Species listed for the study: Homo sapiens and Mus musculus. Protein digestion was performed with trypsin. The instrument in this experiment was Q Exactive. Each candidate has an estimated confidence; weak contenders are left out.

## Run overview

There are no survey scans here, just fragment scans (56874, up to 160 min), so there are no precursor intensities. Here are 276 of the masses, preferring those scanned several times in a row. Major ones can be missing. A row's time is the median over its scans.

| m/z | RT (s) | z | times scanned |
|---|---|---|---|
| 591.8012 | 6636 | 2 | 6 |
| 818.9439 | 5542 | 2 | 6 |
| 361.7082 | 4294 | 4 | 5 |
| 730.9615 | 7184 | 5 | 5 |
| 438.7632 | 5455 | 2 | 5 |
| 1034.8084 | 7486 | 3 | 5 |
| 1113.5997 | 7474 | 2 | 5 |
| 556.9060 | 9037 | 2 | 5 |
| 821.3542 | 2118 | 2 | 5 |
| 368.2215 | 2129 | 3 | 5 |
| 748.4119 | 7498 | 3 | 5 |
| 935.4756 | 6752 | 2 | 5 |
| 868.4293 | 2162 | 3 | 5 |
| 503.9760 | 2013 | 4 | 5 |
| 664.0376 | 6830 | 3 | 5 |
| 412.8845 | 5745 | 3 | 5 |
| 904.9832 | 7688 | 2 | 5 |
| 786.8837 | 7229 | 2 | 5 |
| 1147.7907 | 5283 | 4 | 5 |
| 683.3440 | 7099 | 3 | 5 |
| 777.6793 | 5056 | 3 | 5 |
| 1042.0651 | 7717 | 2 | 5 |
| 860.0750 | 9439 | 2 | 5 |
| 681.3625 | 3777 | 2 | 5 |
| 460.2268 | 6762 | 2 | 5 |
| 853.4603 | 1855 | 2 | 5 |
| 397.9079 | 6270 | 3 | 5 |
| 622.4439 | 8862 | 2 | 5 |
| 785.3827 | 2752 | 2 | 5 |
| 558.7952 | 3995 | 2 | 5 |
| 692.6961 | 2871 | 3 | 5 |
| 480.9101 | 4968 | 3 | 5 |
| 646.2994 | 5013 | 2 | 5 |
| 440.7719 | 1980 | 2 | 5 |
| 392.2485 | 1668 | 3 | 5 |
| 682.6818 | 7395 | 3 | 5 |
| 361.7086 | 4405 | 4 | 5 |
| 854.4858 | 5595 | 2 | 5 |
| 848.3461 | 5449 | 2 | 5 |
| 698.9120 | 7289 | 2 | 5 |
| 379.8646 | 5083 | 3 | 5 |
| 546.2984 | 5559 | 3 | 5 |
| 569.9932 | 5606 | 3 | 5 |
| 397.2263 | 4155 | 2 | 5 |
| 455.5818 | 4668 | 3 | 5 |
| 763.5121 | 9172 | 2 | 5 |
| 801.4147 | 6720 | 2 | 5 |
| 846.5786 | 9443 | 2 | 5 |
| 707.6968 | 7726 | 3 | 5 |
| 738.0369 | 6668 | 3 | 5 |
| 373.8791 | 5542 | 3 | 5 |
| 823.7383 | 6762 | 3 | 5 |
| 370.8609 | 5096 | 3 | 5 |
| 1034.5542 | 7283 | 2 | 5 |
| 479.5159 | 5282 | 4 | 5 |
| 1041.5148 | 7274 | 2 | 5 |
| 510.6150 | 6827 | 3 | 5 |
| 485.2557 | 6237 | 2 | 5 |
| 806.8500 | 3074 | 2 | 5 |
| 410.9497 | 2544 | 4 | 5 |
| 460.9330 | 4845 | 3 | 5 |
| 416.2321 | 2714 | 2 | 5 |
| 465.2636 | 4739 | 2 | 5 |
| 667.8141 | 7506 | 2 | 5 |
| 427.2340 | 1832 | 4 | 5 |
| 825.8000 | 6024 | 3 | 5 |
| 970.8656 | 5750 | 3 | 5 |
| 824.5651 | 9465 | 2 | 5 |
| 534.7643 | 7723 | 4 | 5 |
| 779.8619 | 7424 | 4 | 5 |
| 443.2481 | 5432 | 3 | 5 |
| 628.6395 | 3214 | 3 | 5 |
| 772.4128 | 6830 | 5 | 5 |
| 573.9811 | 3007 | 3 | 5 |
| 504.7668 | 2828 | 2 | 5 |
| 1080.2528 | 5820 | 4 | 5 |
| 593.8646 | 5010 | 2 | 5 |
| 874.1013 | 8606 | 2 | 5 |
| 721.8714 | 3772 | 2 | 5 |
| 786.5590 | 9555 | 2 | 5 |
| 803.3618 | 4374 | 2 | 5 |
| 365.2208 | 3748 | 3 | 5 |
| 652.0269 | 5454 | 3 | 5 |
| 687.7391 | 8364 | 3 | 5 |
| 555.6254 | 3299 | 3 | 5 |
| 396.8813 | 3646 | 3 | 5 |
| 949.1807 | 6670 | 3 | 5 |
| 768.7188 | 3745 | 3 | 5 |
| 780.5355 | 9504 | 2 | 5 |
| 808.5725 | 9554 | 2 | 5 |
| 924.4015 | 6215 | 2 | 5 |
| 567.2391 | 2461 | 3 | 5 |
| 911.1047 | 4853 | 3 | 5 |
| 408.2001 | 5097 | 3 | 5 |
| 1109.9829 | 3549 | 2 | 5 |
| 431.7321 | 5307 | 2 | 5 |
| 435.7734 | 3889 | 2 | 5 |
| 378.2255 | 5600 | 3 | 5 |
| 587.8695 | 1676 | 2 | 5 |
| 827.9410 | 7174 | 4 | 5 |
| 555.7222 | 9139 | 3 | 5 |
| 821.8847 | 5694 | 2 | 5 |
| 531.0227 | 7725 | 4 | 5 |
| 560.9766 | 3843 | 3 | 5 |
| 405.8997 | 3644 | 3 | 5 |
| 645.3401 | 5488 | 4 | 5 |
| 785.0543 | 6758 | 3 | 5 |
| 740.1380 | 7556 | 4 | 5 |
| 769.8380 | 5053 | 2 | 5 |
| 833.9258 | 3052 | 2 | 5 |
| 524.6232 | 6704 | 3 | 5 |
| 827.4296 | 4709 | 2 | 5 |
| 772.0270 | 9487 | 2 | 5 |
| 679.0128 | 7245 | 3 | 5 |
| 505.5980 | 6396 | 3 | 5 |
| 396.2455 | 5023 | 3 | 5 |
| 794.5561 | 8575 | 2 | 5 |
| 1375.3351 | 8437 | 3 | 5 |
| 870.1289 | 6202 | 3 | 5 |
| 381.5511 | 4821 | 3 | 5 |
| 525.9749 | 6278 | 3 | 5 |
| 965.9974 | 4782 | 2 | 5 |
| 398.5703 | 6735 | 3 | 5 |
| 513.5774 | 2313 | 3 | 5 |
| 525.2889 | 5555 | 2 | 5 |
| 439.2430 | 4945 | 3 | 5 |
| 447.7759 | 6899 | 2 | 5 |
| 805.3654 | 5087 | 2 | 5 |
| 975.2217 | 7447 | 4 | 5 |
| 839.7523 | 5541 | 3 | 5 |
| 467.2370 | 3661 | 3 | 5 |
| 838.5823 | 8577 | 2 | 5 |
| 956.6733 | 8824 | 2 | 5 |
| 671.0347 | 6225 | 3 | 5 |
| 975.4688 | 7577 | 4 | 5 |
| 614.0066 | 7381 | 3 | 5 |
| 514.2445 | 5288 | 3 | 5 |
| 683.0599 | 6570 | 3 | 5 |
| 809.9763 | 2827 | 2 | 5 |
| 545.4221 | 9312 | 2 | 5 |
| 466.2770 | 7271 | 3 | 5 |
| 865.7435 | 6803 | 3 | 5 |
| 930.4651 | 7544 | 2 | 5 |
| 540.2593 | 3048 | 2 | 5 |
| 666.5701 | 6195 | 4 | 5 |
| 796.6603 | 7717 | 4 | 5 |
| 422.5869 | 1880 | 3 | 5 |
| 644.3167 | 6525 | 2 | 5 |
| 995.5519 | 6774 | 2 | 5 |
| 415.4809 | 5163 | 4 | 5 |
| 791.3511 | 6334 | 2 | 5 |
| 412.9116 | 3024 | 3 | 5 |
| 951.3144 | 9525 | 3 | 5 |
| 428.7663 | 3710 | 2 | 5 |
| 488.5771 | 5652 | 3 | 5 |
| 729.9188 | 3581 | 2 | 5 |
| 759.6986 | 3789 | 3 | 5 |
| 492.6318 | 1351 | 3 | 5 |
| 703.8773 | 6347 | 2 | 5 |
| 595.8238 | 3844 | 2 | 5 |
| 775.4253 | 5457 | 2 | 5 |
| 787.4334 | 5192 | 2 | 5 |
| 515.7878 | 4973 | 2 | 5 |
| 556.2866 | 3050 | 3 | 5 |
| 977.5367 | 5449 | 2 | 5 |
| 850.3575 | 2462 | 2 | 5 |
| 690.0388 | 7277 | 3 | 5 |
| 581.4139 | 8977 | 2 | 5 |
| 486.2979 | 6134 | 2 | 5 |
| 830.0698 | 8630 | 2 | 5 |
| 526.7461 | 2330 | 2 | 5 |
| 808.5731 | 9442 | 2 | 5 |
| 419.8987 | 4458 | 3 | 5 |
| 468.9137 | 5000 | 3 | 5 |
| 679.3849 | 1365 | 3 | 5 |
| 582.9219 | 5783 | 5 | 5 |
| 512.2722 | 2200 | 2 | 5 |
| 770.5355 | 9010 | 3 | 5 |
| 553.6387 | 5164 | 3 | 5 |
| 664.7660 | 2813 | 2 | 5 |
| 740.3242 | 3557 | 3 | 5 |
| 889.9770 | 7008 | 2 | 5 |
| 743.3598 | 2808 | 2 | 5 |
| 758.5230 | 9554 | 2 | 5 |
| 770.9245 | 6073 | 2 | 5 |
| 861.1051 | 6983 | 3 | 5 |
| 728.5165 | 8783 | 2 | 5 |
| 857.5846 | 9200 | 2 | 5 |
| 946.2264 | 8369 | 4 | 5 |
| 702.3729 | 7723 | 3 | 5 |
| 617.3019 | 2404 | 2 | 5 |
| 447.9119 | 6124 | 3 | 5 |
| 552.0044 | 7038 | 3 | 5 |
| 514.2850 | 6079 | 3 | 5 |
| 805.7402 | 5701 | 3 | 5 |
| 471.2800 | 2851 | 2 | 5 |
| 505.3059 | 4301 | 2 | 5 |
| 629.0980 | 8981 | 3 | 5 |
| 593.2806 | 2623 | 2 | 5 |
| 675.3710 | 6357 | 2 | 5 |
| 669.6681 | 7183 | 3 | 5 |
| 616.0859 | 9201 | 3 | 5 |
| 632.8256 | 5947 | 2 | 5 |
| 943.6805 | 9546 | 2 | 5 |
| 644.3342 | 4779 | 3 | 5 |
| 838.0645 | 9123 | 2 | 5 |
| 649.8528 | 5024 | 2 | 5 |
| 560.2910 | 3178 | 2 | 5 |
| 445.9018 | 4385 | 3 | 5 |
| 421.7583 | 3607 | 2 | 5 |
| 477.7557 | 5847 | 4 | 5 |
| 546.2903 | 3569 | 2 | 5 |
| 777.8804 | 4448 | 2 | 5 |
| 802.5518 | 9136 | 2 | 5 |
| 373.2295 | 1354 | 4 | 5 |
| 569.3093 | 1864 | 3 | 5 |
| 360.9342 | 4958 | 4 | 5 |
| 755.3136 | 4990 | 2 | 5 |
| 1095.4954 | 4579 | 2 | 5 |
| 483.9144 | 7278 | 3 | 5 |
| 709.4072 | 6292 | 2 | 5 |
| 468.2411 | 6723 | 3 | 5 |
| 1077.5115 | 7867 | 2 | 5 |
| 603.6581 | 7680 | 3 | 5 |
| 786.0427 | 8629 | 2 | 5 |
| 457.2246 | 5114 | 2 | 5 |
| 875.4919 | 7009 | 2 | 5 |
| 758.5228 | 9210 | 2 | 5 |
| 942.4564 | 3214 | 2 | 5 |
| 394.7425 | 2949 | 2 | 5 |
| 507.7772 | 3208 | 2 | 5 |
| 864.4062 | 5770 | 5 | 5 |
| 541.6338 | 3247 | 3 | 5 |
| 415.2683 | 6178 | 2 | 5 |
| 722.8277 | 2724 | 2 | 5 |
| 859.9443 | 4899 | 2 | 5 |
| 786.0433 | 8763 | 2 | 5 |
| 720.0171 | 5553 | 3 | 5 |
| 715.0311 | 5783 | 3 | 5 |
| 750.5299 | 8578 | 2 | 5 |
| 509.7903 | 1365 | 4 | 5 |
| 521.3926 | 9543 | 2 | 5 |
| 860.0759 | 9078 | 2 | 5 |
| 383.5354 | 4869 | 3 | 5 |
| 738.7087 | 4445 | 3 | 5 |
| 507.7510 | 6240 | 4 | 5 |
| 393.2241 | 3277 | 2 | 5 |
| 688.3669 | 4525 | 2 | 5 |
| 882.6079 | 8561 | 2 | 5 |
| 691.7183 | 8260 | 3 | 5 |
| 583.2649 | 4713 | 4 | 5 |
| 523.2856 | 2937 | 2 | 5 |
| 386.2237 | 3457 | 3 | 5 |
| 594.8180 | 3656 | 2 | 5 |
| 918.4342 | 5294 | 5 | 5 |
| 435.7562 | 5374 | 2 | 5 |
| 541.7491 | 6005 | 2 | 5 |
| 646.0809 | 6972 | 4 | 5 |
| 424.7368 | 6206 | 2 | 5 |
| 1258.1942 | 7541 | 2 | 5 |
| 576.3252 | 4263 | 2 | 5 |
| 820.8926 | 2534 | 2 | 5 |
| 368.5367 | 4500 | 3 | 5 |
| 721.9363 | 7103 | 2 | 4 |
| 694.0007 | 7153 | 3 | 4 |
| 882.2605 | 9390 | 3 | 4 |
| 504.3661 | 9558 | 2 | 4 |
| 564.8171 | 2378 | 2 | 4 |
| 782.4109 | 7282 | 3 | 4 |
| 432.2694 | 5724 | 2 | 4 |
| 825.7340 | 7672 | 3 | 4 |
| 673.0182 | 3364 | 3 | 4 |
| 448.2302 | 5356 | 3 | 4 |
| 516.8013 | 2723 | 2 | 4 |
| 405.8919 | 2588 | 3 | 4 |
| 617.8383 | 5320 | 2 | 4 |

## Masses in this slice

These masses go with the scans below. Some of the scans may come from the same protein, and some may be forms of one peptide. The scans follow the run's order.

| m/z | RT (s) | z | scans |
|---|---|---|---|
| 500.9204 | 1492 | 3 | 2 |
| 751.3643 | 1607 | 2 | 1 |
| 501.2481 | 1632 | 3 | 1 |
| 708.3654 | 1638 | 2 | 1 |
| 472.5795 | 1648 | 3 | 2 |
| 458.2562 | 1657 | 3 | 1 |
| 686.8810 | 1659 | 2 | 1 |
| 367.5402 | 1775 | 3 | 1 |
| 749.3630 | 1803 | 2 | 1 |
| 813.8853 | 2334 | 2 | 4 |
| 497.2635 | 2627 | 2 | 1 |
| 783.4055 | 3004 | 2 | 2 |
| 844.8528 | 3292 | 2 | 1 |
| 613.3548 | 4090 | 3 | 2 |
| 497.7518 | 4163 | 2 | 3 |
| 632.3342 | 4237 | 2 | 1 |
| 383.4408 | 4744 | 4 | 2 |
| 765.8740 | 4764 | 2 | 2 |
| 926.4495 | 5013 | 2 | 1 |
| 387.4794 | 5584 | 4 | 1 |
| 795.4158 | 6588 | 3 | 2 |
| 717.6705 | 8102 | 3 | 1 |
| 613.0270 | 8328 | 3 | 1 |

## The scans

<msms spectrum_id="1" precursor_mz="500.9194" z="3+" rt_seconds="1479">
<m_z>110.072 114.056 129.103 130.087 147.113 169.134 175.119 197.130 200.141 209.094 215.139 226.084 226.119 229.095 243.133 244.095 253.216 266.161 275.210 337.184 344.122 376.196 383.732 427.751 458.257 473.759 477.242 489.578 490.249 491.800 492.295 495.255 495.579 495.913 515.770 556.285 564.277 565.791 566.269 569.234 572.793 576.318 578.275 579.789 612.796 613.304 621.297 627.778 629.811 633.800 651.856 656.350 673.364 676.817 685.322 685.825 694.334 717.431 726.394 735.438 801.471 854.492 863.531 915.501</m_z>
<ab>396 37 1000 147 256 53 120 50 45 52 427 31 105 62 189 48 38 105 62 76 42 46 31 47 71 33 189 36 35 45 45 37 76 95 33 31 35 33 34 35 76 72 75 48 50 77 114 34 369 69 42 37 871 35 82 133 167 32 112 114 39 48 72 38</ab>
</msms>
Ranked matches: {"LENNDNKPVTNSR": "99%"}
Source protein: YTH domain-containing family protein 1 (YTHDF1, Q9BYJ9) (or a close relative)
Assigned peaks:
169.134  int. PV-CO
175.119  y1
197.130  int. PV
215.139  a2
226.084  int. EN-H2O
229.095  int. NN
243.133  b2
244.095  int. EN
337.184  y6²⁺
344.122  int. NND
376.196  y3
458.257  y8²⁺
477.242  y4
515.770  y9²⁺
564.277  y10-NH3²⁺
572.793  y10²⁺
576.318  y5
621.297  y11-NH3²⁺
629.811  y11²⁺
673.364  y6
685.322  y12-H2O²⁺
685.825  y12-NH3²⁺
694.334  y12²⁺
801.471  y7
915.501  y8
Another precursor seems to contribute: HKEAFLKK (2+, m/z 500.80): y1 147.113, b2 266.161, y2 275.210, b6 726.394, y6 735.438, b7 854.492, y7 863.531

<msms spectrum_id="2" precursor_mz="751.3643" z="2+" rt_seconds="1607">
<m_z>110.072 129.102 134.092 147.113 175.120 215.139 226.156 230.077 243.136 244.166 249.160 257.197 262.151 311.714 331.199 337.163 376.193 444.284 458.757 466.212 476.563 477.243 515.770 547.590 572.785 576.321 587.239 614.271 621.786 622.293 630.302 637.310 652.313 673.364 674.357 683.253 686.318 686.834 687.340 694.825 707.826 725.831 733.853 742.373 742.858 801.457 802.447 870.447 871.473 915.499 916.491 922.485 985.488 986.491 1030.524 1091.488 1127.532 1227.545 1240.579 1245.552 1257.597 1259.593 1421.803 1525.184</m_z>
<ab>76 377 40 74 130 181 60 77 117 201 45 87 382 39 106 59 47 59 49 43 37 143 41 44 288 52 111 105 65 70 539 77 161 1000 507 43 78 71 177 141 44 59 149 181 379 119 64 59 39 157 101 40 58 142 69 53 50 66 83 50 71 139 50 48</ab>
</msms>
Compared with scan 1, this peptide measures about 0.98 Da heavier. The peaks in common include scan 1's y3, y4, y5, y6, y7, y8, y9²⁺ and y10²⁺. Shifted by that mass, divided by the ion's charge: scan 1's y11²⁺ to 630.302, y12²⁺ to 694.825.
Ranked matches: {"LEN[+0.9840]NDNKPVTNSR": "95%"}
Source protein: YTH domain-containing family protein 1 (YTHDF1, Q9BYJ9) (or a close relative)
Assigned peaks:
175.120  y1
215.139  a2
226.156  int. KP
230.077  int. N[+0.9840]N
243.136  b2
262.151  y2
376.193  y3
477.243  y4
515.770  y9²⁺
572.785  y10²⁺
576.321  y5
587.239  b5
621.786  y11-NH3²⁺
622.293  y11-NH3²⁺+i
630.302  y11²⁺
673.364  y6
683.253  b6-H2O
686.318  y12-NH3²⁺
694.825  y12²⁺
742.373  prec-H2O²⁺
742.858  prec-NH3²⁺
801.457  y7
915.499  y8
1030.524  y9
1127.532  y10-NH3
1240.579  b11
1259.593  y11

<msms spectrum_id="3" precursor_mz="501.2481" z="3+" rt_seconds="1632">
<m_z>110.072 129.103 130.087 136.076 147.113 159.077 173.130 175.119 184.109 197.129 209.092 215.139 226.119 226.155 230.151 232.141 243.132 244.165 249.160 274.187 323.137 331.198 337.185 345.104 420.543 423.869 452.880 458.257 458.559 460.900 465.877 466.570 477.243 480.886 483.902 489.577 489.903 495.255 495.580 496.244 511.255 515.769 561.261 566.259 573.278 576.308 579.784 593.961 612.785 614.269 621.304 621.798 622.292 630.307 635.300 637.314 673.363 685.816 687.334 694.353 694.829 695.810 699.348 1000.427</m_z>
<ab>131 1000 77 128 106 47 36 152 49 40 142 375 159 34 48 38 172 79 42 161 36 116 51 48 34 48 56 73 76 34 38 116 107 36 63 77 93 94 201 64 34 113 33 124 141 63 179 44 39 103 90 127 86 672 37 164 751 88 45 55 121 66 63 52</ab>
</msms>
Same neutral mass as scan 2, at another charge and at about the same time. A modification may sit on another residue here, which would move the fragments between the two sites. Recurring here: that scan's b2, y1, y4, y5, y6, y9²⁺, y11²⁺ and y12²⁺.
Ranked matches: {"LENN[+0.9840]DNKPVTNSR": "90%", "LEN[+0.9840]NDNKPVTNSR": "5%"}
Source protein: YTH domain-containing family protein 1 (YTHDF1, Q9BYJ9) (or a close relative)
Assigned peaks, taking the likeliest candidate:
175.119  y1
197.129  int. PV
215.139  a2
226.155  int. KP
243.132  b2
337.185  y6²⁺
345.104  int. NN[+0.9840]D
458.257  y8²⁺
477.243  y4
495.580  prec-NH3³⁺
515.769  y9²⁺
573.278  y10²⁺
576.308  y5
621.304  y11-H2O²⁺
621.798  y11-NH3²⁺
630.307  y11²⁺
673.363  y6
685.816  y12-H2O²⁺
694.829  y12²⁺

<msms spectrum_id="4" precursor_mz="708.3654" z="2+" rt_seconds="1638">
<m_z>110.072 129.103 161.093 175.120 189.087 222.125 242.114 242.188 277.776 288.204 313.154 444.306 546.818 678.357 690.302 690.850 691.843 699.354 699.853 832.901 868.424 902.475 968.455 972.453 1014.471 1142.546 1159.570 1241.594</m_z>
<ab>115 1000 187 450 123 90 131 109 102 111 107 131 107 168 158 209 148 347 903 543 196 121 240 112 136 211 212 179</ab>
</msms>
Ranked matches: {"KQQEEEAERLR": "99%"}
Source protein: Unconventional myosin-VI (MYO6, Q9UM54)
Assigned peaks:
175.120  y1
288.204  y2
313.154  b5-H2O²⁺
444.306  y3
699.853  prec-NH3²⁺
902.475  y7
1142.546  y9-NH3
1159.570  y9

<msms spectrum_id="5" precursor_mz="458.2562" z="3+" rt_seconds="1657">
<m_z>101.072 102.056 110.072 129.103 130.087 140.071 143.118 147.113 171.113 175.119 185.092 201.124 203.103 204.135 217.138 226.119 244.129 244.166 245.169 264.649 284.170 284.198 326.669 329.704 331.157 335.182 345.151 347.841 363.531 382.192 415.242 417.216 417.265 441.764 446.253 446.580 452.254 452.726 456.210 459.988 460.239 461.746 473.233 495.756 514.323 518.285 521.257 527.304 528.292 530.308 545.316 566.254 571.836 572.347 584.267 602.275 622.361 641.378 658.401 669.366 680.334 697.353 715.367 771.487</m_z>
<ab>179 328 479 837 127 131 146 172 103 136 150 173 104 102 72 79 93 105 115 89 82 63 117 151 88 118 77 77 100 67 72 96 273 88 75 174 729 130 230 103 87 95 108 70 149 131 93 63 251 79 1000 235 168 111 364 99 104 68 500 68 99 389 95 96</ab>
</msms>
Ranked matches: {"ETDKQILQNRK": "99%"}
Source protein: Unconventional myosin-VI (MYO6, Q9UM54)
Assigned peaks:
101.072  Imm-Q
102.056  a1
129.103  y1-H2O
130.087  y1-NH3
147.113  y1
203.103  a2
244.129  int. DK
264.649  y4-NH3²⁺
329.704  y5²⁺
415.242  y10³⁺
441.764  y7-NH3²⁺
452.254  prec-H2O³⁺
456.210  b4-H2O
473.233  int. TDKQ
514.323  y8²⁺
527.304  y4-H2O
528.292  y4-NH3
545.316  y4
571.836  y9²⁺
584.267  b5-H2O
602.275  b5
622.361  y10²⁺
641.378  y5-NH3
658.401  y5
697.353  b6-H2O
715.367  b6
771.487  y6

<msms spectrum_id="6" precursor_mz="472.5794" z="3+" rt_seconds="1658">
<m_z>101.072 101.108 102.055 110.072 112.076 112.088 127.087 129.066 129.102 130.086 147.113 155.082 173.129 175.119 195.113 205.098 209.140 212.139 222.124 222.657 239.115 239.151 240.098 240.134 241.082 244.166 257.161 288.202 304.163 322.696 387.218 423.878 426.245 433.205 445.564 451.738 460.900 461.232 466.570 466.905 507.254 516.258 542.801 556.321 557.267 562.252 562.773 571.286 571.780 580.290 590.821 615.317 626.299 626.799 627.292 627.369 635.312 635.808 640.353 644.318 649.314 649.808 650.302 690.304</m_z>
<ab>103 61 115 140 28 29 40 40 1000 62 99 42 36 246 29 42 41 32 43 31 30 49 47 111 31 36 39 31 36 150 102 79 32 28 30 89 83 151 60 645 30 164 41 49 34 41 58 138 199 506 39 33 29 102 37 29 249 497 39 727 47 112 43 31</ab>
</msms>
Ranked matches: {"KQQEEEAERLR": "99%"}
Source protein: Unconventional myosin-VI (MYO6, Q9UM54)
Assigned peaks:
101.072  Imm-Q
101.108  a1
102.055  Imm-E
112.088  Imm-R-NH3
175.119  y1
222.657  y3²⁺
239.151  b2-H2O
240.134  b2-NH3
257.161  b2
288.202  y2
322.696  y5²⁺
387.218  y6²⁺
451.738  y7²⁺
466.905  prec-NH3³⁺
507.254  y8-H2O²⁺
516.258  y8²⁺
556.321  y4-NH3
571.286  y9-H2O²⁺
571.780  y9-NH3²⁺
580.290  y9²⁺
635.312  y10-H2O²⁺
635.808  y10-NH3²⁺
644.318  y10²⁺

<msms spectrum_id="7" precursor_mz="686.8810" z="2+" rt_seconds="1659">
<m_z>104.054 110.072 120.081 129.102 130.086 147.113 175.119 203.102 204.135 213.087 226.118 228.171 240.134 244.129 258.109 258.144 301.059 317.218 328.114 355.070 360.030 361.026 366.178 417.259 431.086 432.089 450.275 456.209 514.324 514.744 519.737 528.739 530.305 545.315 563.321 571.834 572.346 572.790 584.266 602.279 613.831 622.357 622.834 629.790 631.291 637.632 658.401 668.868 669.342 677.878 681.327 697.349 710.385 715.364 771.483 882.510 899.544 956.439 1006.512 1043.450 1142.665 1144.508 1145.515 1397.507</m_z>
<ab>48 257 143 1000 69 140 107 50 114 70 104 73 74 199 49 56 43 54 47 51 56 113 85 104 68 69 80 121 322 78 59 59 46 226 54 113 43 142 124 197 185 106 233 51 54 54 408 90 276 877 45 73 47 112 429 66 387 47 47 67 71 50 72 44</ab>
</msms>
Same neutral mass as scan 5, at another charge and at about the same time. The peaks in common include scan 5's b6, y1, y4, y5, y6, y8²⁺, y9²⁺ and y10²⁺.
Ranked matches: {"ETDKQILQNRK": "99%"}
Source protein: Unconventional myosin-VI (MYO6, Q9UM54)
Assigned peaks:
129.102  y1-H2O
130.086  y1-NH3
147.113  y1
203.102  a2
213.087  b2-H2O
244.129  int. DK
328.114  b3-H2O
417.259  y3
450.275  y7²⁺
456.209  b4-H2O
514.324  y8²⁺
545.315  y4
563.321  y9-NH3²⁺
571.834  y9²⁺
584.266  b5-H2O
602.279  b5
613.831  b10²⁺
622.357  y10²⁺
658.401  y5
677.878  prec-H2O²⁺
697.349  b6-H2O
715.364  b6
771.483  y6
882.510  y7-NH3
899.544  y7
1142.665  y9

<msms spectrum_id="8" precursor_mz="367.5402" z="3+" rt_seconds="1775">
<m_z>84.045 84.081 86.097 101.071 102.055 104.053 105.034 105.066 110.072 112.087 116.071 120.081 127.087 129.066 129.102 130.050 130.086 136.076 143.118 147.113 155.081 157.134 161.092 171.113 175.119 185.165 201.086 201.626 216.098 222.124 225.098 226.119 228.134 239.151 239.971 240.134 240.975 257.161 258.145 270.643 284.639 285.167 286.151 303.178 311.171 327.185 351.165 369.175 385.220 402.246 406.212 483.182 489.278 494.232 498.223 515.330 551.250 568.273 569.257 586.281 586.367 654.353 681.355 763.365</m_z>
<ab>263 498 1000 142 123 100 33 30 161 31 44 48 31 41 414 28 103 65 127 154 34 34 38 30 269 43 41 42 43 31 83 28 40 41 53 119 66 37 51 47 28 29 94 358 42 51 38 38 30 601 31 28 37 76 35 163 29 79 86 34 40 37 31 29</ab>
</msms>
Ranked matches: {"QKEEALVQR": "99%"}
Source protein: Hsp90 co-chaperone Cdc37-like 1 (CDC37L1, Q7L3B6)
Assigned peaks:
84.045  Imm-E-H2O
84.081  Imm-K-NH3
86.097  Imm-L/I
101.071  a1
102.055  Imm-E
112.087  Imm-R-NH3
120.081  b2-H2O²⁺
175.119  y1
201.086  int. EA
201.626  y3²⁺
228.134  int. VQ
239.151  b2-H2O
240.134  b2-NH3
257.161  b2
258.145  int. KE
284.639  b5-H2O²⁺
285.167  y2-H2O
286.151  y2-NH3
303.178  y2
369.175  b3-NH3
385.220  y3-NH3
402.246  y3
498.223  b4-NH3
515.330  y4
568.273  b5-H2O
569.257  b5-NH3
586.281  b5
586.367  y5
681.355  b6-H2O

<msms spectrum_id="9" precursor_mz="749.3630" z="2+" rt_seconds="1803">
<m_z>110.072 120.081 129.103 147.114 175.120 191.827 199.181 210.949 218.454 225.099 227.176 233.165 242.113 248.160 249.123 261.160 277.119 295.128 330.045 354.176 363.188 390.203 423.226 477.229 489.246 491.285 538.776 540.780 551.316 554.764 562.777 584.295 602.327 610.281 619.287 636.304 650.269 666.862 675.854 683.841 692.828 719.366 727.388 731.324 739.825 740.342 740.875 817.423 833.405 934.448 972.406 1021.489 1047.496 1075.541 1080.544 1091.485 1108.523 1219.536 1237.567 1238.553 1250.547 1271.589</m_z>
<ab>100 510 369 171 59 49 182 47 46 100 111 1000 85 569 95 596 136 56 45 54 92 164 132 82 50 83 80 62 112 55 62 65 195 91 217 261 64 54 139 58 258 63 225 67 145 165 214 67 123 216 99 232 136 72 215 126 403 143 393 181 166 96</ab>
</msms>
Ranked matches: {"LFESSTNNNKDTK": "99%"}
Source protein: Unconventional myosin-VI (MYO6, Q9UM54)
Assigned peaks:
120.081  Imm-F
129.103  y1-H2O
147.114  y1
233.165  a2
248.160  y2
249.123  int. FE-CO
261.160  b2
277.119  int. FE
363.188  y3
390.203  b3
477.229  b4
491.285  y4
554.764  y10²⁺
610.281  y11-H2O²⁺
619.287  y11²⁺
692.828  y12²⁺
719.366  y6
833.405  y7
934.448  y8
1021.489  y9
1091.485  y10-NH3
1108.523  y10
1219.536  y11-H2O
1237.567  y11
1250.547  b11

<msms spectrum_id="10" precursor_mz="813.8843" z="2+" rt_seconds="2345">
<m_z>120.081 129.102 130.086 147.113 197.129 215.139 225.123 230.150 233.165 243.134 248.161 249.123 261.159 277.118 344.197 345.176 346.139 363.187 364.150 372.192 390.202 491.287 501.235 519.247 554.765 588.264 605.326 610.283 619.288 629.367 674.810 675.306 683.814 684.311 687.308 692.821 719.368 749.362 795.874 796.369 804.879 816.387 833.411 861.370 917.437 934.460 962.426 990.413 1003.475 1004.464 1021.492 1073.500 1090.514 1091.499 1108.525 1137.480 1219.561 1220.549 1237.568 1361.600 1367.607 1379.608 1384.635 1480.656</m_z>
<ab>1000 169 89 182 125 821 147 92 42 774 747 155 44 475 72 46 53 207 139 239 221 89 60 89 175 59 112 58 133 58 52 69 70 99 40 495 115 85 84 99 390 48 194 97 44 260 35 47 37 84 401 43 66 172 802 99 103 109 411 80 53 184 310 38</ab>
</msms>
Compared with scan 9, this peptide measures about 129.04 Da heavier. Recurring here: scan 9's y7, y8, y9, y10, y10²⁺, y11, y11²⁺ and y12²⁺. Moved by the same mass: scan 9's b2 to 390.202 (b3 here), b3 to 519.247 (b4 here), b11 to 1379.608 (b12 here).
Ranked matches: {"ELFESSTNNNKDTK": "99%"}
Source protein: Unconventional myosin-VI (MYO6, Q9UM54)
Assigned peaks:
120.081  Imm-F
129.102  y1-H2O
130.086  y1-NH3
147.113  y1
215.139  a2
225.123  b2-H2O
230.150  y2-H2O
233.165  int. LF-CO
243.134  b2
248.161  y2
249.123  int. FE-CO
261.159  int. LF
277.118  int. FE
345.176  y3-H2O
346.139  int. FES-H2O
363.187  y3
364.150  int. FES
372.192  b3-H2O
390.202  b3
491.287  y4
501.235  b4-H2O
519.247  b4
554.765  y10²⁺
588.264  b5-H2O
605.326  y5
610.283  y11-H2O²⁺
619.288  y11²⁺
683.814  y12-H2O²⁺
684.311  y12-NH3²⁺
692.821  y12²⁺
719.368  y6
749.362  y13²⁺
804.879  prec-H2O²⁺
816.387  y7-NH3
833.411  y7
917.437  y8-NH3
934.460  y8
1003.475  y9-H2O
1004.464  y9-NH3
1021.492  y9
1090.514  y10-H2O
1091.499  y10-NH3
1108.525  y10
1219.561  y11-H2O
1220.549  y11-NH3
1237.568  y11
1361.600  b12-H2O
1367.607  y12-NH3
1379.608  b12
1384.635  y12
1480.656  b13

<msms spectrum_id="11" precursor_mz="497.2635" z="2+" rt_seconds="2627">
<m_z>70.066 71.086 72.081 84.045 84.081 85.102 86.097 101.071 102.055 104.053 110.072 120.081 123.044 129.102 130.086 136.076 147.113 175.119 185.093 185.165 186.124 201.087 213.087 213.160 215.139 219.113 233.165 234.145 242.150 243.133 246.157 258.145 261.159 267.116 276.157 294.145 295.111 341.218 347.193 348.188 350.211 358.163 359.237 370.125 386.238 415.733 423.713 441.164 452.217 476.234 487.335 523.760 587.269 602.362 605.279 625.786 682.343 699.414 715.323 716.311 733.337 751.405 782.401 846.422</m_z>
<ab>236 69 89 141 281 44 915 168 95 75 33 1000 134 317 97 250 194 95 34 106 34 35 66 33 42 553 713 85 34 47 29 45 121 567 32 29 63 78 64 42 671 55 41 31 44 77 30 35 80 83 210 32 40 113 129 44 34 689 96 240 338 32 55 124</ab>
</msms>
Ranked matches: {"YMPDKLAR": "99%"}
Source protein: Unconventional myosin-VI (MYO6, Q9UM54)
Assigned peaks:
70.066  Imm-P
84.081  Imm-K-NH3
86.097  Imm-L/I
104.053  Imm-M
136.076  Imm-Y
175.119  y1
246.157  y2
267.116  a2
295.111  b2
350.211  y6²⁺
359.237  y3
415.733  y7²⁺
487.335  y4
602.362  y5
699.414  y6
Another precursor seems to contribute: FLQEEAEK (2+, m/z 497.25): y1 147.113, b2 261.159, y2 276.157, y3 347.193, y4 476.234, y5 605.279, y6 733.337, y7 846.422

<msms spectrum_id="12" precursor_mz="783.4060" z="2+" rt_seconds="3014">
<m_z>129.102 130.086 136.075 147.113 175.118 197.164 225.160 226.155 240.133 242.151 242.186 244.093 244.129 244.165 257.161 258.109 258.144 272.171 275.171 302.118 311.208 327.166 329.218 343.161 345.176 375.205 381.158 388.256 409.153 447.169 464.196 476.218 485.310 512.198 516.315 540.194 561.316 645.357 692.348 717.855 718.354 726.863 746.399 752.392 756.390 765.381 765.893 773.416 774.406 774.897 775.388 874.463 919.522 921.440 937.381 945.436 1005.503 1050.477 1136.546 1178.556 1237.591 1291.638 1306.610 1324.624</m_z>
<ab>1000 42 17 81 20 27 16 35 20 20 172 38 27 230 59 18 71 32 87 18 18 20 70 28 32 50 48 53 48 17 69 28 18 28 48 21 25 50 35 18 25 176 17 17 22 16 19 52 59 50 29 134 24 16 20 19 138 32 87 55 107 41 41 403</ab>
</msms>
Ranked matches: {"IKSTMMTQEQIQK": "99%"}
Source protein: Unconventional myosin-VI (MYO6, Q9UM54)
Assigned peaks:
129.102  y1-H2O
130.086  y1-NH3
147.113  y1
225.160  b2-NH3
242.151  int. QI
242.186  b2
257.161  y2-H2O
258.109  int. QE
258.144  y2-NH3
275.171  y2
311.208  b3-H2O
329.218  b3
388.256  y3
516.315  y4
645.357  y5
692.348  b6
717.855  y12-H2O²⁺
718.354  y12-NH3²⁺
726.863  y12²⁺
756.390  y6-NH3
773.416  y6
774.406  prec-H2O²⁺
774.897  prec-NH3²⁺
775.388  b7-H2O
874.463  y7
1005.503  y8
1136.546  y9
1178.556  b10
1237.591  y10
1291.638  b11
1306.610  y11-H2O
1324.624  y11

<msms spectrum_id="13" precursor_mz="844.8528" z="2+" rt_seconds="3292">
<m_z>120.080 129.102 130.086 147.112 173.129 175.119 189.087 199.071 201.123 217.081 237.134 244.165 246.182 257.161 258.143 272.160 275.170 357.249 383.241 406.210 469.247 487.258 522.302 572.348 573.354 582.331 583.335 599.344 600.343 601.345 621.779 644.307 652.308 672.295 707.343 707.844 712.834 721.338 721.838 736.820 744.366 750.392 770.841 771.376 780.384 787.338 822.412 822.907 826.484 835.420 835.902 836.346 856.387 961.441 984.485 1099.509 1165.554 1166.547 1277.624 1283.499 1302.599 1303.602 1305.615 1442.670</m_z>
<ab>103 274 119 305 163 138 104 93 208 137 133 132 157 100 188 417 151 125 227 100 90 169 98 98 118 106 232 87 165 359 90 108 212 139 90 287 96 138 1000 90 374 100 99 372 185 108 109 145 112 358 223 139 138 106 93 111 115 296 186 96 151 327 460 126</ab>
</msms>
Ranked matches: {"DTEDEDKSESFMQK": "99%"}
Source protein: Hsp90 co-chaperone Cdc37-like 1 (CDC37L1, Q7L3B6)
Assigned peaks:
120.080  Imm-F
129.102  y1-H2O
130.086  y1-NH3
147.112  y1
189.087  a2
199.071  b2-H2O
217.081  b2
257.161  y2-H2O
258.143  y2-NH3
275.170  y2
406.210  y3
672.295  y11²⁺
736.820  y12²⁺
787.338  y13²⁺
836.346  prec-NH3²⁺
856.387  y7
984.485  y8
1099.509  y9
1283.499  b11

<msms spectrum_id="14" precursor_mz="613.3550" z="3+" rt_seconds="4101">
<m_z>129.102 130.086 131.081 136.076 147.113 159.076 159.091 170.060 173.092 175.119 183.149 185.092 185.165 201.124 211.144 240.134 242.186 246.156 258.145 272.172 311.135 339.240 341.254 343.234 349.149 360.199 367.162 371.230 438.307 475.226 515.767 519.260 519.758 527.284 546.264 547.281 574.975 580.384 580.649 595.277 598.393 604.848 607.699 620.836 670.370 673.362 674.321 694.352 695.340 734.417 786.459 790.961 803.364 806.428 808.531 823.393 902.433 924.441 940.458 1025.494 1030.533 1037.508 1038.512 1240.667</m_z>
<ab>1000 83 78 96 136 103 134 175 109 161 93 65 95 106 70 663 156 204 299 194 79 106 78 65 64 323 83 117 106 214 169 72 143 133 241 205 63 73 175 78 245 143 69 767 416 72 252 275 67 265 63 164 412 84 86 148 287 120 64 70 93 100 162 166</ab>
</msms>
Ranked matches: {"GTVIKVPLKVEQAN[+0.9840]NAR": "90%", "GTVIKVPLKVEQANN[+0.9840]AR": "10%"}
Source protein: Unconventional myosin-VI (MYO6, Q9UM54)
Assigned peaks, taking the likeliest candidate:
131.081  a2
159.076  b2
175.119  y1
183.149  int. PL-CO
201.124  int. TV
211.144  int. PL
240.134  b3-H2O
242.186  int. IK
246.156  y2
258.145  b3
339.240  int. PLK
341.254  int. VIK
343.234  a4
360.199  y3
371.230  b4
438.307  int. IKVP
475.226  y4
515.767  y9²⁺
546.264  y5
580.384  b6-H2O
598.393  b6
620.836  y11²⁺
670.370  y12²⁺
674.321  y6
734.417  y13²⁺
790.961  y14²⁺
803.364  y7
808.531  b8
902.433  y8
1030.533  y9
1240.667  y11

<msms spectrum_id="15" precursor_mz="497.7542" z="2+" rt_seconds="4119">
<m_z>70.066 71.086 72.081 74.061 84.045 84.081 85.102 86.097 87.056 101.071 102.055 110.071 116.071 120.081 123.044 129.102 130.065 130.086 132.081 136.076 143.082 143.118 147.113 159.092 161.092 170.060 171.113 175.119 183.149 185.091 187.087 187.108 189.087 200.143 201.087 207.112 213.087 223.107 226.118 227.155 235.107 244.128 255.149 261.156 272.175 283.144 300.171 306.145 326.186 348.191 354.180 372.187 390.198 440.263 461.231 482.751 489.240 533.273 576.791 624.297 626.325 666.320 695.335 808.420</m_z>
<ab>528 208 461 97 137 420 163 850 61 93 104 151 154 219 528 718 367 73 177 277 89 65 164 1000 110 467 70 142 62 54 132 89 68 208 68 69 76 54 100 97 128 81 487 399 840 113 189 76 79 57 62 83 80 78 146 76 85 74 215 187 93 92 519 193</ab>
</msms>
Ranked matches: {"WLAYAENK": "99%"}
Source protein: BCAS3 microtubule associated cell migration factor (BCAS3, Q9H6U6)
Assigned peaks:
84.045  Imm-E-H2O
84.081  Imm-K-NH3
86.097  Imm-L/I
87.056  Imm-N
102.055  Imm-E
129.102  y1-H2O
130.086  y1-NH3
136.076  Imm-Y
147.113  y1
159.092  Imm-W
244.128  y2-NH3
261.156  y2
272.175  a2
300.171  b2
306.145  int. AYA
348.191  int. LAY
372.187  y3-H2O
390.198  y3
461.231  y4
489.240  prec-NH3²⁺
624.297  y5
695.335  y6
808.420  y7

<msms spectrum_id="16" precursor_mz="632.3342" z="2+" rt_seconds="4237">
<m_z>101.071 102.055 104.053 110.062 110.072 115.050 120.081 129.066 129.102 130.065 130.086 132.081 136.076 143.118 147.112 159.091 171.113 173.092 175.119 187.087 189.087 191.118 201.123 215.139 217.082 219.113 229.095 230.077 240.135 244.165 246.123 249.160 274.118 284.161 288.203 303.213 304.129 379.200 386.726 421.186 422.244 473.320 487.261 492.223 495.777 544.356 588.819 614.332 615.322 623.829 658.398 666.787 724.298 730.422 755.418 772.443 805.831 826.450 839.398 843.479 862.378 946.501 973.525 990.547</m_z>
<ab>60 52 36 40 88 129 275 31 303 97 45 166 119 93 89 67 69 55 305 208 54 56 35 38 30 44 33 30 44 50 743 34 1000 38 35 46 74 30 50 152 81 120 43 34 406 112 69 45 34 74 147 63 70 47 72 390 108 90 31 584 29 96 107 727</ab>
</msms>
Ranked matches: {"SWFANNAGLKR": "99%"}
Source protein: BCAS3 microtubule associated cell migration factor (BCAS3, Q9H6U6)
Assigned peaks:
101.071  int. AG-CO
120.081  Imm-F
129.066  int. AG
143.118  int. GL-CO
159.091  Imm-W
171.113  int. GL
175.119  y1
191.118  int. FA-CO
219.113  int. FA
246.123  a2
274.118  b2
303.213  y2
386.726  y7²⁺
421.186  b3
422.244  y8²⁺
473.320  y4
487.261  y9-NH3²⁺
492.223  b4
495.777  y9²⁺
544.356  y5
588.819  y10²⁺
658.398  y6
755.418  y7-NH3
772.443  y7
826.450  y8-NH3
843.479  y8
973.525  y9-NH3
990.547  y9

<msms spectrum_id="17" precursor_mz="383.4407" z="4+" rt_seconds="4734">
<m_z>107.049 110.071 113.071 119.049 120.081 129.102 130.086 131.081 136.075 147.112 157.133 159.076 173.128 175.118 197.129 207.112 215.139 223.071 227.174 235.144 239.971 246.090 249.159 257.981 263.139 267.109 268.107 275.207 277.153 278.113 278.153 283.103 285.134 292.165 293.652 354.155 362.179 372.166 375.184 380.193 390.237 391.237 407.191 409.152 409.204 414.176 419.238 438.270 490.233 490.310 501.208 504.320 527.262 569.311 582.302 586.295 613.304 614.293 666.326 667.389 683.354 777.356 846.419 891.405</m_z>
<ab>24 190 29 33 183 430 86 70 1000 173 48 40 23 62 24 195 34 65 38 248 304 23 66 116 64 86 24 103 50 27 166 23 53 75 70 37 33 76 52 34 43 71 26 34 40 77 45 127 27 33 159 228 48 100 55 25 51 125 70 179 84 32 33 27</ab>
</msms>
Ranked matches: {"ASFHELYNMYKK": "99%"}
Source protein: Unconventional myosin-VI (MYO6, Q9UM54)
Assigned peaks:
110.071  Imm-H
120.081  Imm-F
129.102  y1-H2O
130.086  y1-NH3
131.081  a2
136.075  Imm-Y
147.112  y1
159.076  b2
246.090  int. NM
249.159  int. LY-CO
267.109  int. HE
275.207  y2
277.153  int. LY
278.113  int. YN
278.153  a3
285.134  int. FH
292.165  int. YK
354.155  int. SFH-H2O
362.179  int. HEL-H2O
372.166  int. SFH
380.193  int. HEL
409.152  int. YNM
409.204  y9³⁺
414.176  int. FHE
438.270  y3
501.208  int. SFHE
527.262  int. FHEL
569.311  y4
613.304  y9²⁺
666.326  y5-NH3
683.354  y5
846.419  y6

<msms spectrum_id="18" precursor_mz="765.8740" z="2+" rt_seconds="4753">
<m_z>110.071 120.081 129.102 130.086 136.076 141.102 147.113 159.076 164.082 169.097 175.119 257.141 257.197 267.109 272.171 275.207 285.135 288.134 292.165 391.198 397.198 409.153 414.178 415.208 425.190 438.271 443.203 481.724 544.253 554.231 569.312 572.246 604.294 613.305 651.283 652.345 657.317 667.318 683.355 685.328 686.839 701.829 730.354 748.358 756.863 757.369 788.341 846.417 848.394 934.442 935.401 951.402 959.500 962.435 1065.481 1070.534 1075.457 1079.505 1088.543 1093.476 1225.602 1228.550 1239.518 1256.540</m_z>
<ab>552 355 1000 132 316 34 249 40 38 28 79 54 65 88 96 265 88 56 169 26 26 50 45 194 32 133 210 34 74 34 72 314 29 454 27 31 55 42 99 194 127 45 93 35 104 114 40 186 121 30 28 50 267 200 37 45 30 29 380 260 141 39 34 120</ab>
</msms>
Same neutral mass as scan 17, at another charge and at about the same time. The peaks in common include that scan's b2, y1, y2, y3, y4, y5, y6 and y9²⁺.
Ranked matches: {"ASFHELYNMYKK": "99%"}
Source protein: Unconventional myosin-VI (MYO6, Q9UM54)
Assigned peaks:
110.071  Imm-H
120.081  Imm-F
129.102  y1-H2O
130.086  y1-NH3
136.076  Imm-Y
147.113  y1
159.076  b2
257.141  int. FH-CO
257.197  y2-H2O
267.109  int. HE
275.207  y2
285.135  int. FH
288.134  b3-H2O
292.165  int. YK
391.198  int. LYN
409.153  int. YNM
414.178  int. FHE
415.208  a4
425.190  b4-H2O
438.271  y3
443.203  b4
481.724  b8²⁺
544.253  a5
554.231  b5-H2O
569.312  y4
572.246  b5
604.294  y9-H2O²⁺
613.305  y9²⁺
667.318  b6-H2O
683.355  y5
685.328  b6
686.839  y10²⁺
730.354  y11²⁺
756.863  prec-H2O²⁺
757.369  prec-H2O²⁺+i
846.417  y6
848.394  b7
934.442  a8
959.500  y7
962.435  b8
1065.481  a9
1070.534  y8-H2O
1075.457  b9-H2O
1088.543  y8
1093.476  b9
1225.602  y9
1228.550  a10
1239.518  b10-NH3
1256.540  b10

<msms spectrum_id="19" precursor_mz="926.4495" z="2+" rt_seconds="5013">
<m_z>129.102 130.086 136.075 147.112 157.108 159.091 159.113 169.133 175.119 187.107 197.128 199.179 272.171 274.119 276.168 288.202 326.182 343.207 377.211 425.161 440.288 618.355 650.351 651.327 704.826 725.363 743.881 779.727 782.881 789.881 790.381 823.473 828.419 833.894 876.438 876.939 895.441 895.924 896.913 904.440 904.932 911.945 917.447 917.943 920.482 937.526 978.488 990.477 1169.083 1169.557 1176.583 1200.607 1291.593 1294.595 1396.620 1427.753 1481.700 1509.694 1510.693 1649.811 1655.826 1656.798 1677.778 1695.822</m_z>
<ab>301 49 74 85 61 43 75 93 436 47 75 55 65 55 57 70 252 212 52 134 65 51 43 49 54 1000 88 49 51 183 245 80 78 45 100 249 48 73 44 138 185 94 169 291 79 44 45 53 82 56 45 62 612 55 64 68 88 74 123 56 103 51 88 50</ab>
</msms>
Ranked matches: {"SVTDYAQQNPAAQIPAR with a sodium ion in place of a proton (+21.982 Da) (unlocalised)": "65%", "SVTDYAQQNPAAQLPAR with a sodium ion in place of a proton (+21.982 Da) (unlocalised)": "25%"}
Source protein: a variant or close relative of Unconventional myosin-VI (MYO6, Q9UM54)
Assigned peaks, taking the likeliest candidate:
136.075  Imm-Y
157.108  y1-H2O
159.113  a2
175.119  y1
187.107  b2
326.182  y3-NH3
343.207  y3
425.161  b4
782.881  y14²⁺
823.473  y8
917.447  prec-H2O²⁺
917.943  prec-NH3²⁺
920.482  y9-NH3
937.526  y9
1396.620  b13
1427.753  y13
1481.700  a14
1509.694  b14
1510.693  b14+i
1677.778  b16

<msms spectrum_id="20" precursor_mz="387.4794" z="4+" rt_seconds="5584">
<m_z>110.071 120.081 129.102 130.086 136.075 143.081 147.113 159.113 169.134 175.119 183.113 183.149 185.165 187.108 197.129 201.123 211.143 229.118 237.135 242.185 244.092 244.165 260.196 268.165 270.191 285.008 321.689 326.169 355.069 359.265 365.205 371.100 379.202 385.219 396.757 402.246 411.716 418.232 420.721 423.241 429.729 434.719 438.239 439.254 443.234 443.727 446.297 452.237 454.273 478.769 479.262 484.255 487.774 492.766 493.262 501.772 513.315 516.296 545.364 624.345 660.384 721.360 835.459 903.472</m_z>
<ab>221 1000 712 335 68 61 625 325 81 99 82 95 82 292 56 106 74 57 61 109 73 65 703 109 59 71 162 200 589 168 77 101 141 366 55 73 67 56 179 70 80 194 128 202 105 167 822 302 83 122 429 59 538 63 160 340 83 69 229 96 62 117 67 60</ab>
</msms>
Ranked matches: {"RLDKFNEVVSVLK": "99%"}
Source protein: Unconventional myosin-VI (MYO6, Q9UM54)
Assigned peaks:
120.081  Imm-F
129.102  y1-H2O
130.086  y1-NH3
147.113  y1
159.113  int. VS-CO
187.108  int. VS
201.123  int. LD-CO
229.118  int. LD
242.185  y2-H2O
244.092  int. NE
260.196  y2
270.191  b2
321.689  b5-H2O²⁺
359.265  y3
379.202  b6-NH3²⁺
385.219  b3
443.234  b7-H2O²⁺
443.727  b7-NH3²⁺
446.297  y4
452.237  b7²⁺
492.766  b8-H2O²⁺
493.262  b8-NH3²⁺
501.772  b8²⁺
513.315  b4
545.364  y5
660.384  b5
903.472  b7

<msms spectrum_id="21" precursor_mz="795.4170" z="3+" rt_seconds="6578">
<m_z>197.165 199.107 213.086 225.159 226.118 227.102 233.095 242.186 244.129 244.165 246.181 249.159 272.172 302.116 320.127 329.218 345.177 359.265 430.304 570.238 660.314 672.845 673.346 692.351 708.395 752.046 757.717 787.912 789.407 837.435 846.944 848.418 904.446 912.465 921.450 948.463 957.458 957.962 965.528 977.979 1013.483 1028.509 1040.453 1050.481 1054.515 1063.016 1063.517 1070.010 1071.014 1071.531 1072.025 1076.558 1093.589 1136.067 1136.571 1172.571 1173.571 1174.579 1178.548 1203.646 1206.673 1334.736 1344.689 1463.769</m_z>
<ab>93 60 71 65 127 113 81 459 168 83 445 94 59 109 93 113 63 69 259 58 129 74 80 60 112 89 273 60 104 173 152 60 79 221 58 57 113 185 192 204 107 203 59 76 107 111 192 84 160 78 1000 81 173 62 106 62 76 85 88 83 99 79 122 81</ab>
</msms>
Against scan 12, this peptide measures about 818.43 Da heavier. Shared peaks include scan 12's b2, b3, b6 and b10. Shifted by that mass: scan 12's y1 to 965.528 (y8 here), y2 to 1093.589 (y9 here), y3 to 1206.673 (y10 here), y4 to 1334.736 (y11 here), y5 to 1463.769 (y12 here).
Ranked matches: {"IKSTMMTQEQIQKEYDALVK": "90%"}
Source protein: Unconventional myosin-VI (MYO6, Q9UM54)
Assigned peaks:
225.159  b2-NH3
233.095  int. TM
242.186  b2
246.181  y2
302.116  int. STM-H2O
320.127  int. STM
329.218  b3
359.265  y3
430.304  y4
692.351  b6
708.395  y6
757.717  y19³⁺
787.912  y13-NH3²⁺
789.407  prec-H2O³⁺
837.435  y7
846.944  y14²⁺
912.465  y15²⁺
921.450  b8
965.528  y8
1013.483  b17²⁺
1028.509  y17²⁺
1063.016  y18-H2O²⁺
1063.517  y18-NH3²⁺
1072.025  y18²⁺
1076.558  y9-NH3
1093.589  y9
1136.067  y19²⁺
1136.571  y19²⁺+i
1178.548  b10
1206.673  y10
1334.736  y11
1463.769  y12

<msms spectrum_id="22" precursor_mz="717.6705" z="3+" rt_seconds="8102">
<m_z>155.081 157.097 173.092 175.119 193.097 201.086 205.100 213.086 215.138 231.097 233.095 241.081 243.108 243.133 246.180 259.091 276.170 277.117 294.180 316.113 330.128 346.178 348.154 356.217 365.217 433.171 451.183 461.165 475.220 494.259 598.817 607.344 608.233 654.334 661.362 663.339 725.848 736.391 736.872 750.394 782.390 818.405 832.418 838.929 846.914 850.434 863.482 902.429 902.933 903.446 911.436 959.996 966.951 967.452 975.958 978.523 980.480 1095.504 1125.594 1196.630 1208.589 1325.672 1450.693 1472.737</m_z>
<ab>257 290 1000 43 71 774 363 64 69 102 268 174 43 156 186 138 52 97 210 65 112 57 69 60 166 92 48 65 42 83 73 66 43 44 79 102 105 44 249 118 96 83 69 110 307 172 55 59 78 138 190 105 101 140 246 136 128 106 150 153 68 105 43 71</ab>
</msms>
Ranked matches: {"AEEEGYFEAFKNELEAFK": "99%"}
Source protein: Hsp90 co-chaperone Cdc37-like 1 (CDC37L1, Q7L3B6)
Assigned peaks:
173.092  a2
201.086  b2
215.138  int. EL-CO
231.097  int. EE-CO
241.081  int. EE-H2O
243.133  int. EL
259.091  int. EE
276.170  y2-H2O
277.117  int. FE
294.180  y2
316.113  int. EEG
330.128  b3
348.154  int. FEA
365.217  y3
494.259  y4
598.817  y10²⁺
607.344  y5
654.334  y11-H2O²⁺
663.339  y11²⁺
736.391  y6
736.872  y12²⁺
818.405  y13²⁺
832.418  y7-H2O
846.914  y14²⁺
850.434  y7
902.429  y15-H2O²⁺
902.933  y15-H2O²⁺+i
911.436  y15²⁺
966.951  y16-H2O²⁺
967.452  y16-NH3²⁺
975.958  y16²⁺
978.523  y8
1125.594  y9
1196.630  y10
1325.672  y11
1472.737  y12

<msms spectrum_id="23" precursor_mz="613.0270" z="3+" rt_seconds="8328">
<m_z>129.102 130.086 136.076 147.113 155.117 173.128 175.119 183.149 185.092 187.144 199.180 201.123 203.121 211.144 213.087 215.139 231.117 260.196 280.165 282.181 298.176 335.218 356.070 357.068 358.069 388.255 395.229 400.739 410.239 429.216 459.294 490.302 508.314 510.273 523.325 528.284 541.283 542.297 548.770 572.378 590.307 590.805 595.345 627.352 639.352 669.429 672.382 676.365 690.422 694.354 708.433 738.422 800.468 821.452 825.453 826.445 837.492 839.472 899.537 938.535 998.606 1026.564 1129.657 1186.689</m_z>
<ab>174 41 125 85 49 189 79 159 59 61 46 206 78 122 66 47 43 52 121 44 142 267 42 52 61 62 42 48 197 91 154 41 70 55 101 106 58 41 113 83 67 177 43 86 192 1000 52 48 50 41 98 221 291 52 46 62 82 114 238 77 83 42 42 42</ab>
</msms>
Ranked matches: {"LSPLPSLMVVMPLAQIK": "98%"}
Source protein: BCAS3 microtubule associated cell migration factor (BCAS3, Q9H6U6)
Assigned peaks:
129.102  y1-H2O
130.086  y1-NH3
147.113  y1
173.128  a2
183.149  int. PL-CO
185.092  int. SP
201.123  b2
203.121  int. MV-CO
211.144  int. PL
231.117  int. MV
260.196  y2
280.165  b3-H2O
282.181  int. PLA
298.176  b3
335.218  y6²⁺
388.255  y3
395.229  int. SPLP
400.739  y7²⁺
410.239  int. PLAQ
429.216  int. PSLM
459.294  y4
490.302  b5-H2O
508.314  b5
523.325  int. PLAQI
528.284  int. PSLMV
572.378  y5
595.345  b6
627.352  int. PSLMVV
639.352  int. PLPSLM
669.429  y6
690.422  b7-H2O
708.433  b7
800.468  y7
821.452  b8-H2O
839.472  b8
899.537  y8
938.535  b9
998.606  y9
1129.657  y10

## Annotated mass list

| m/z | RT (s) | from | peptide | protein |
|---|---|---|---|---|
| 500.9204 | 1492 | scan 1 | LENNDNKPVTNSR | YTHDF1 (or a close relative) |
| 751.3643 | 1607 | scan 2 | LEN[+0.9840]NDNKPVTNSR | YTHDF1 (or a close relative) |
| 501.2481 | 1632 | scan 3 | LENN[+0.9840]DNKPVTNSR (site uncertain) | YTHDF1 (or a close relative) |
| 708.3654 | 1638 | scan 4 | KQQEEEAERLR | MYO6 |
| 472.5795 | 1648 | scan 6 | KQQEEEAERLR | MYO6 |
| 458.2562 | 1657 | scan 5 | ETDKQILQNRK | MYO6 |
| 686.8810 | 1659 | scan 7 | ETDKQILQNRK | MYO6 |
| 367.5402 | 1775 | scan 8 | QKEEALVQR | CDC37L1 |
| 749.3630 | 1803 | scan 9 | LFESSTNNNKDTK | MYO6 |
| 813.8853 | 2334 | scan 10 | ELFESSTNNNKDTK | MYO6 |
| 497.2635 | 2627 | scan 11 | YMPDKLAR | MYO6 |
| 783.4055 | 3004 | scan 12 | IKSTMMTQEQIQK | MYO6 |
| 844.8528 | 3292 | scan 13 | DTEDEDKSESFMQK | CDC37L1 |
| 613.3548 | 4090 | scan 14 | GTVIKVPLKVEQAN[+0.9840]NAR (site uncertain) | MYO6 |
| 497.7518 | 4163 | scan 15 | WLAYAENK | BCAS3 |
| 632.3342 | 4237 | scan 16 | SWFANNAGLKR | BCAS3 |
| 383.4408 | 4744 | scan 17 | ASFHELYNMYKK | MYO6 |
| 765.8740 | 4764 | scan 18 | ASFHELYNMYKK | MYO6 |
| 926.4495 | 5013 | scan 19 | SVTDYAQQNPAAQIPAR with a sodium ion in place of a proton (+21.982 Da) (unlocalised) (I or L uncertain) | a variant or close relative of MYO6 |
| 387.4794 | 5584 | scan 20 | RLDKFNEVVSVLK | MYO6 |
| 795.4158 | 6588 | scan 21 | IKSTMMTQEQIQKEYDALVK | MYO6 |
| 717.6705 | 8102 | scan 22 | AEEEGYFEAFKNELEAFK | CDC37L1 |
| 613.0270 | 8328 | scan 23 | LSPLPSLMVVMPLAQIK | BCAS3 |

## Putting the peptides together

- Scans 4, 5, 6, 7, 9, 10, 11, 12, 14, 17, 18, 19, 20 and 21: 11 peptides of Unconventional myosin-VI (MYO6, Q9UM54) or of its close relatives.
- Scans 8, 13 and 22: 3 peptides of Hsp90 co-chaperone Cdc37-like 1 (CDC37L1, Q7L3B6). These scans cover residues 112-120, 148-161 and 250-267 of its 337 residues.
- Scans 15, 16 and 23: 3 peptides of BCAS3 microtubule associated cell migration factor (BCAS3, Q9H6U6). These scans cover residues 239-246, 517-533 and 590-600 of its 928 residues.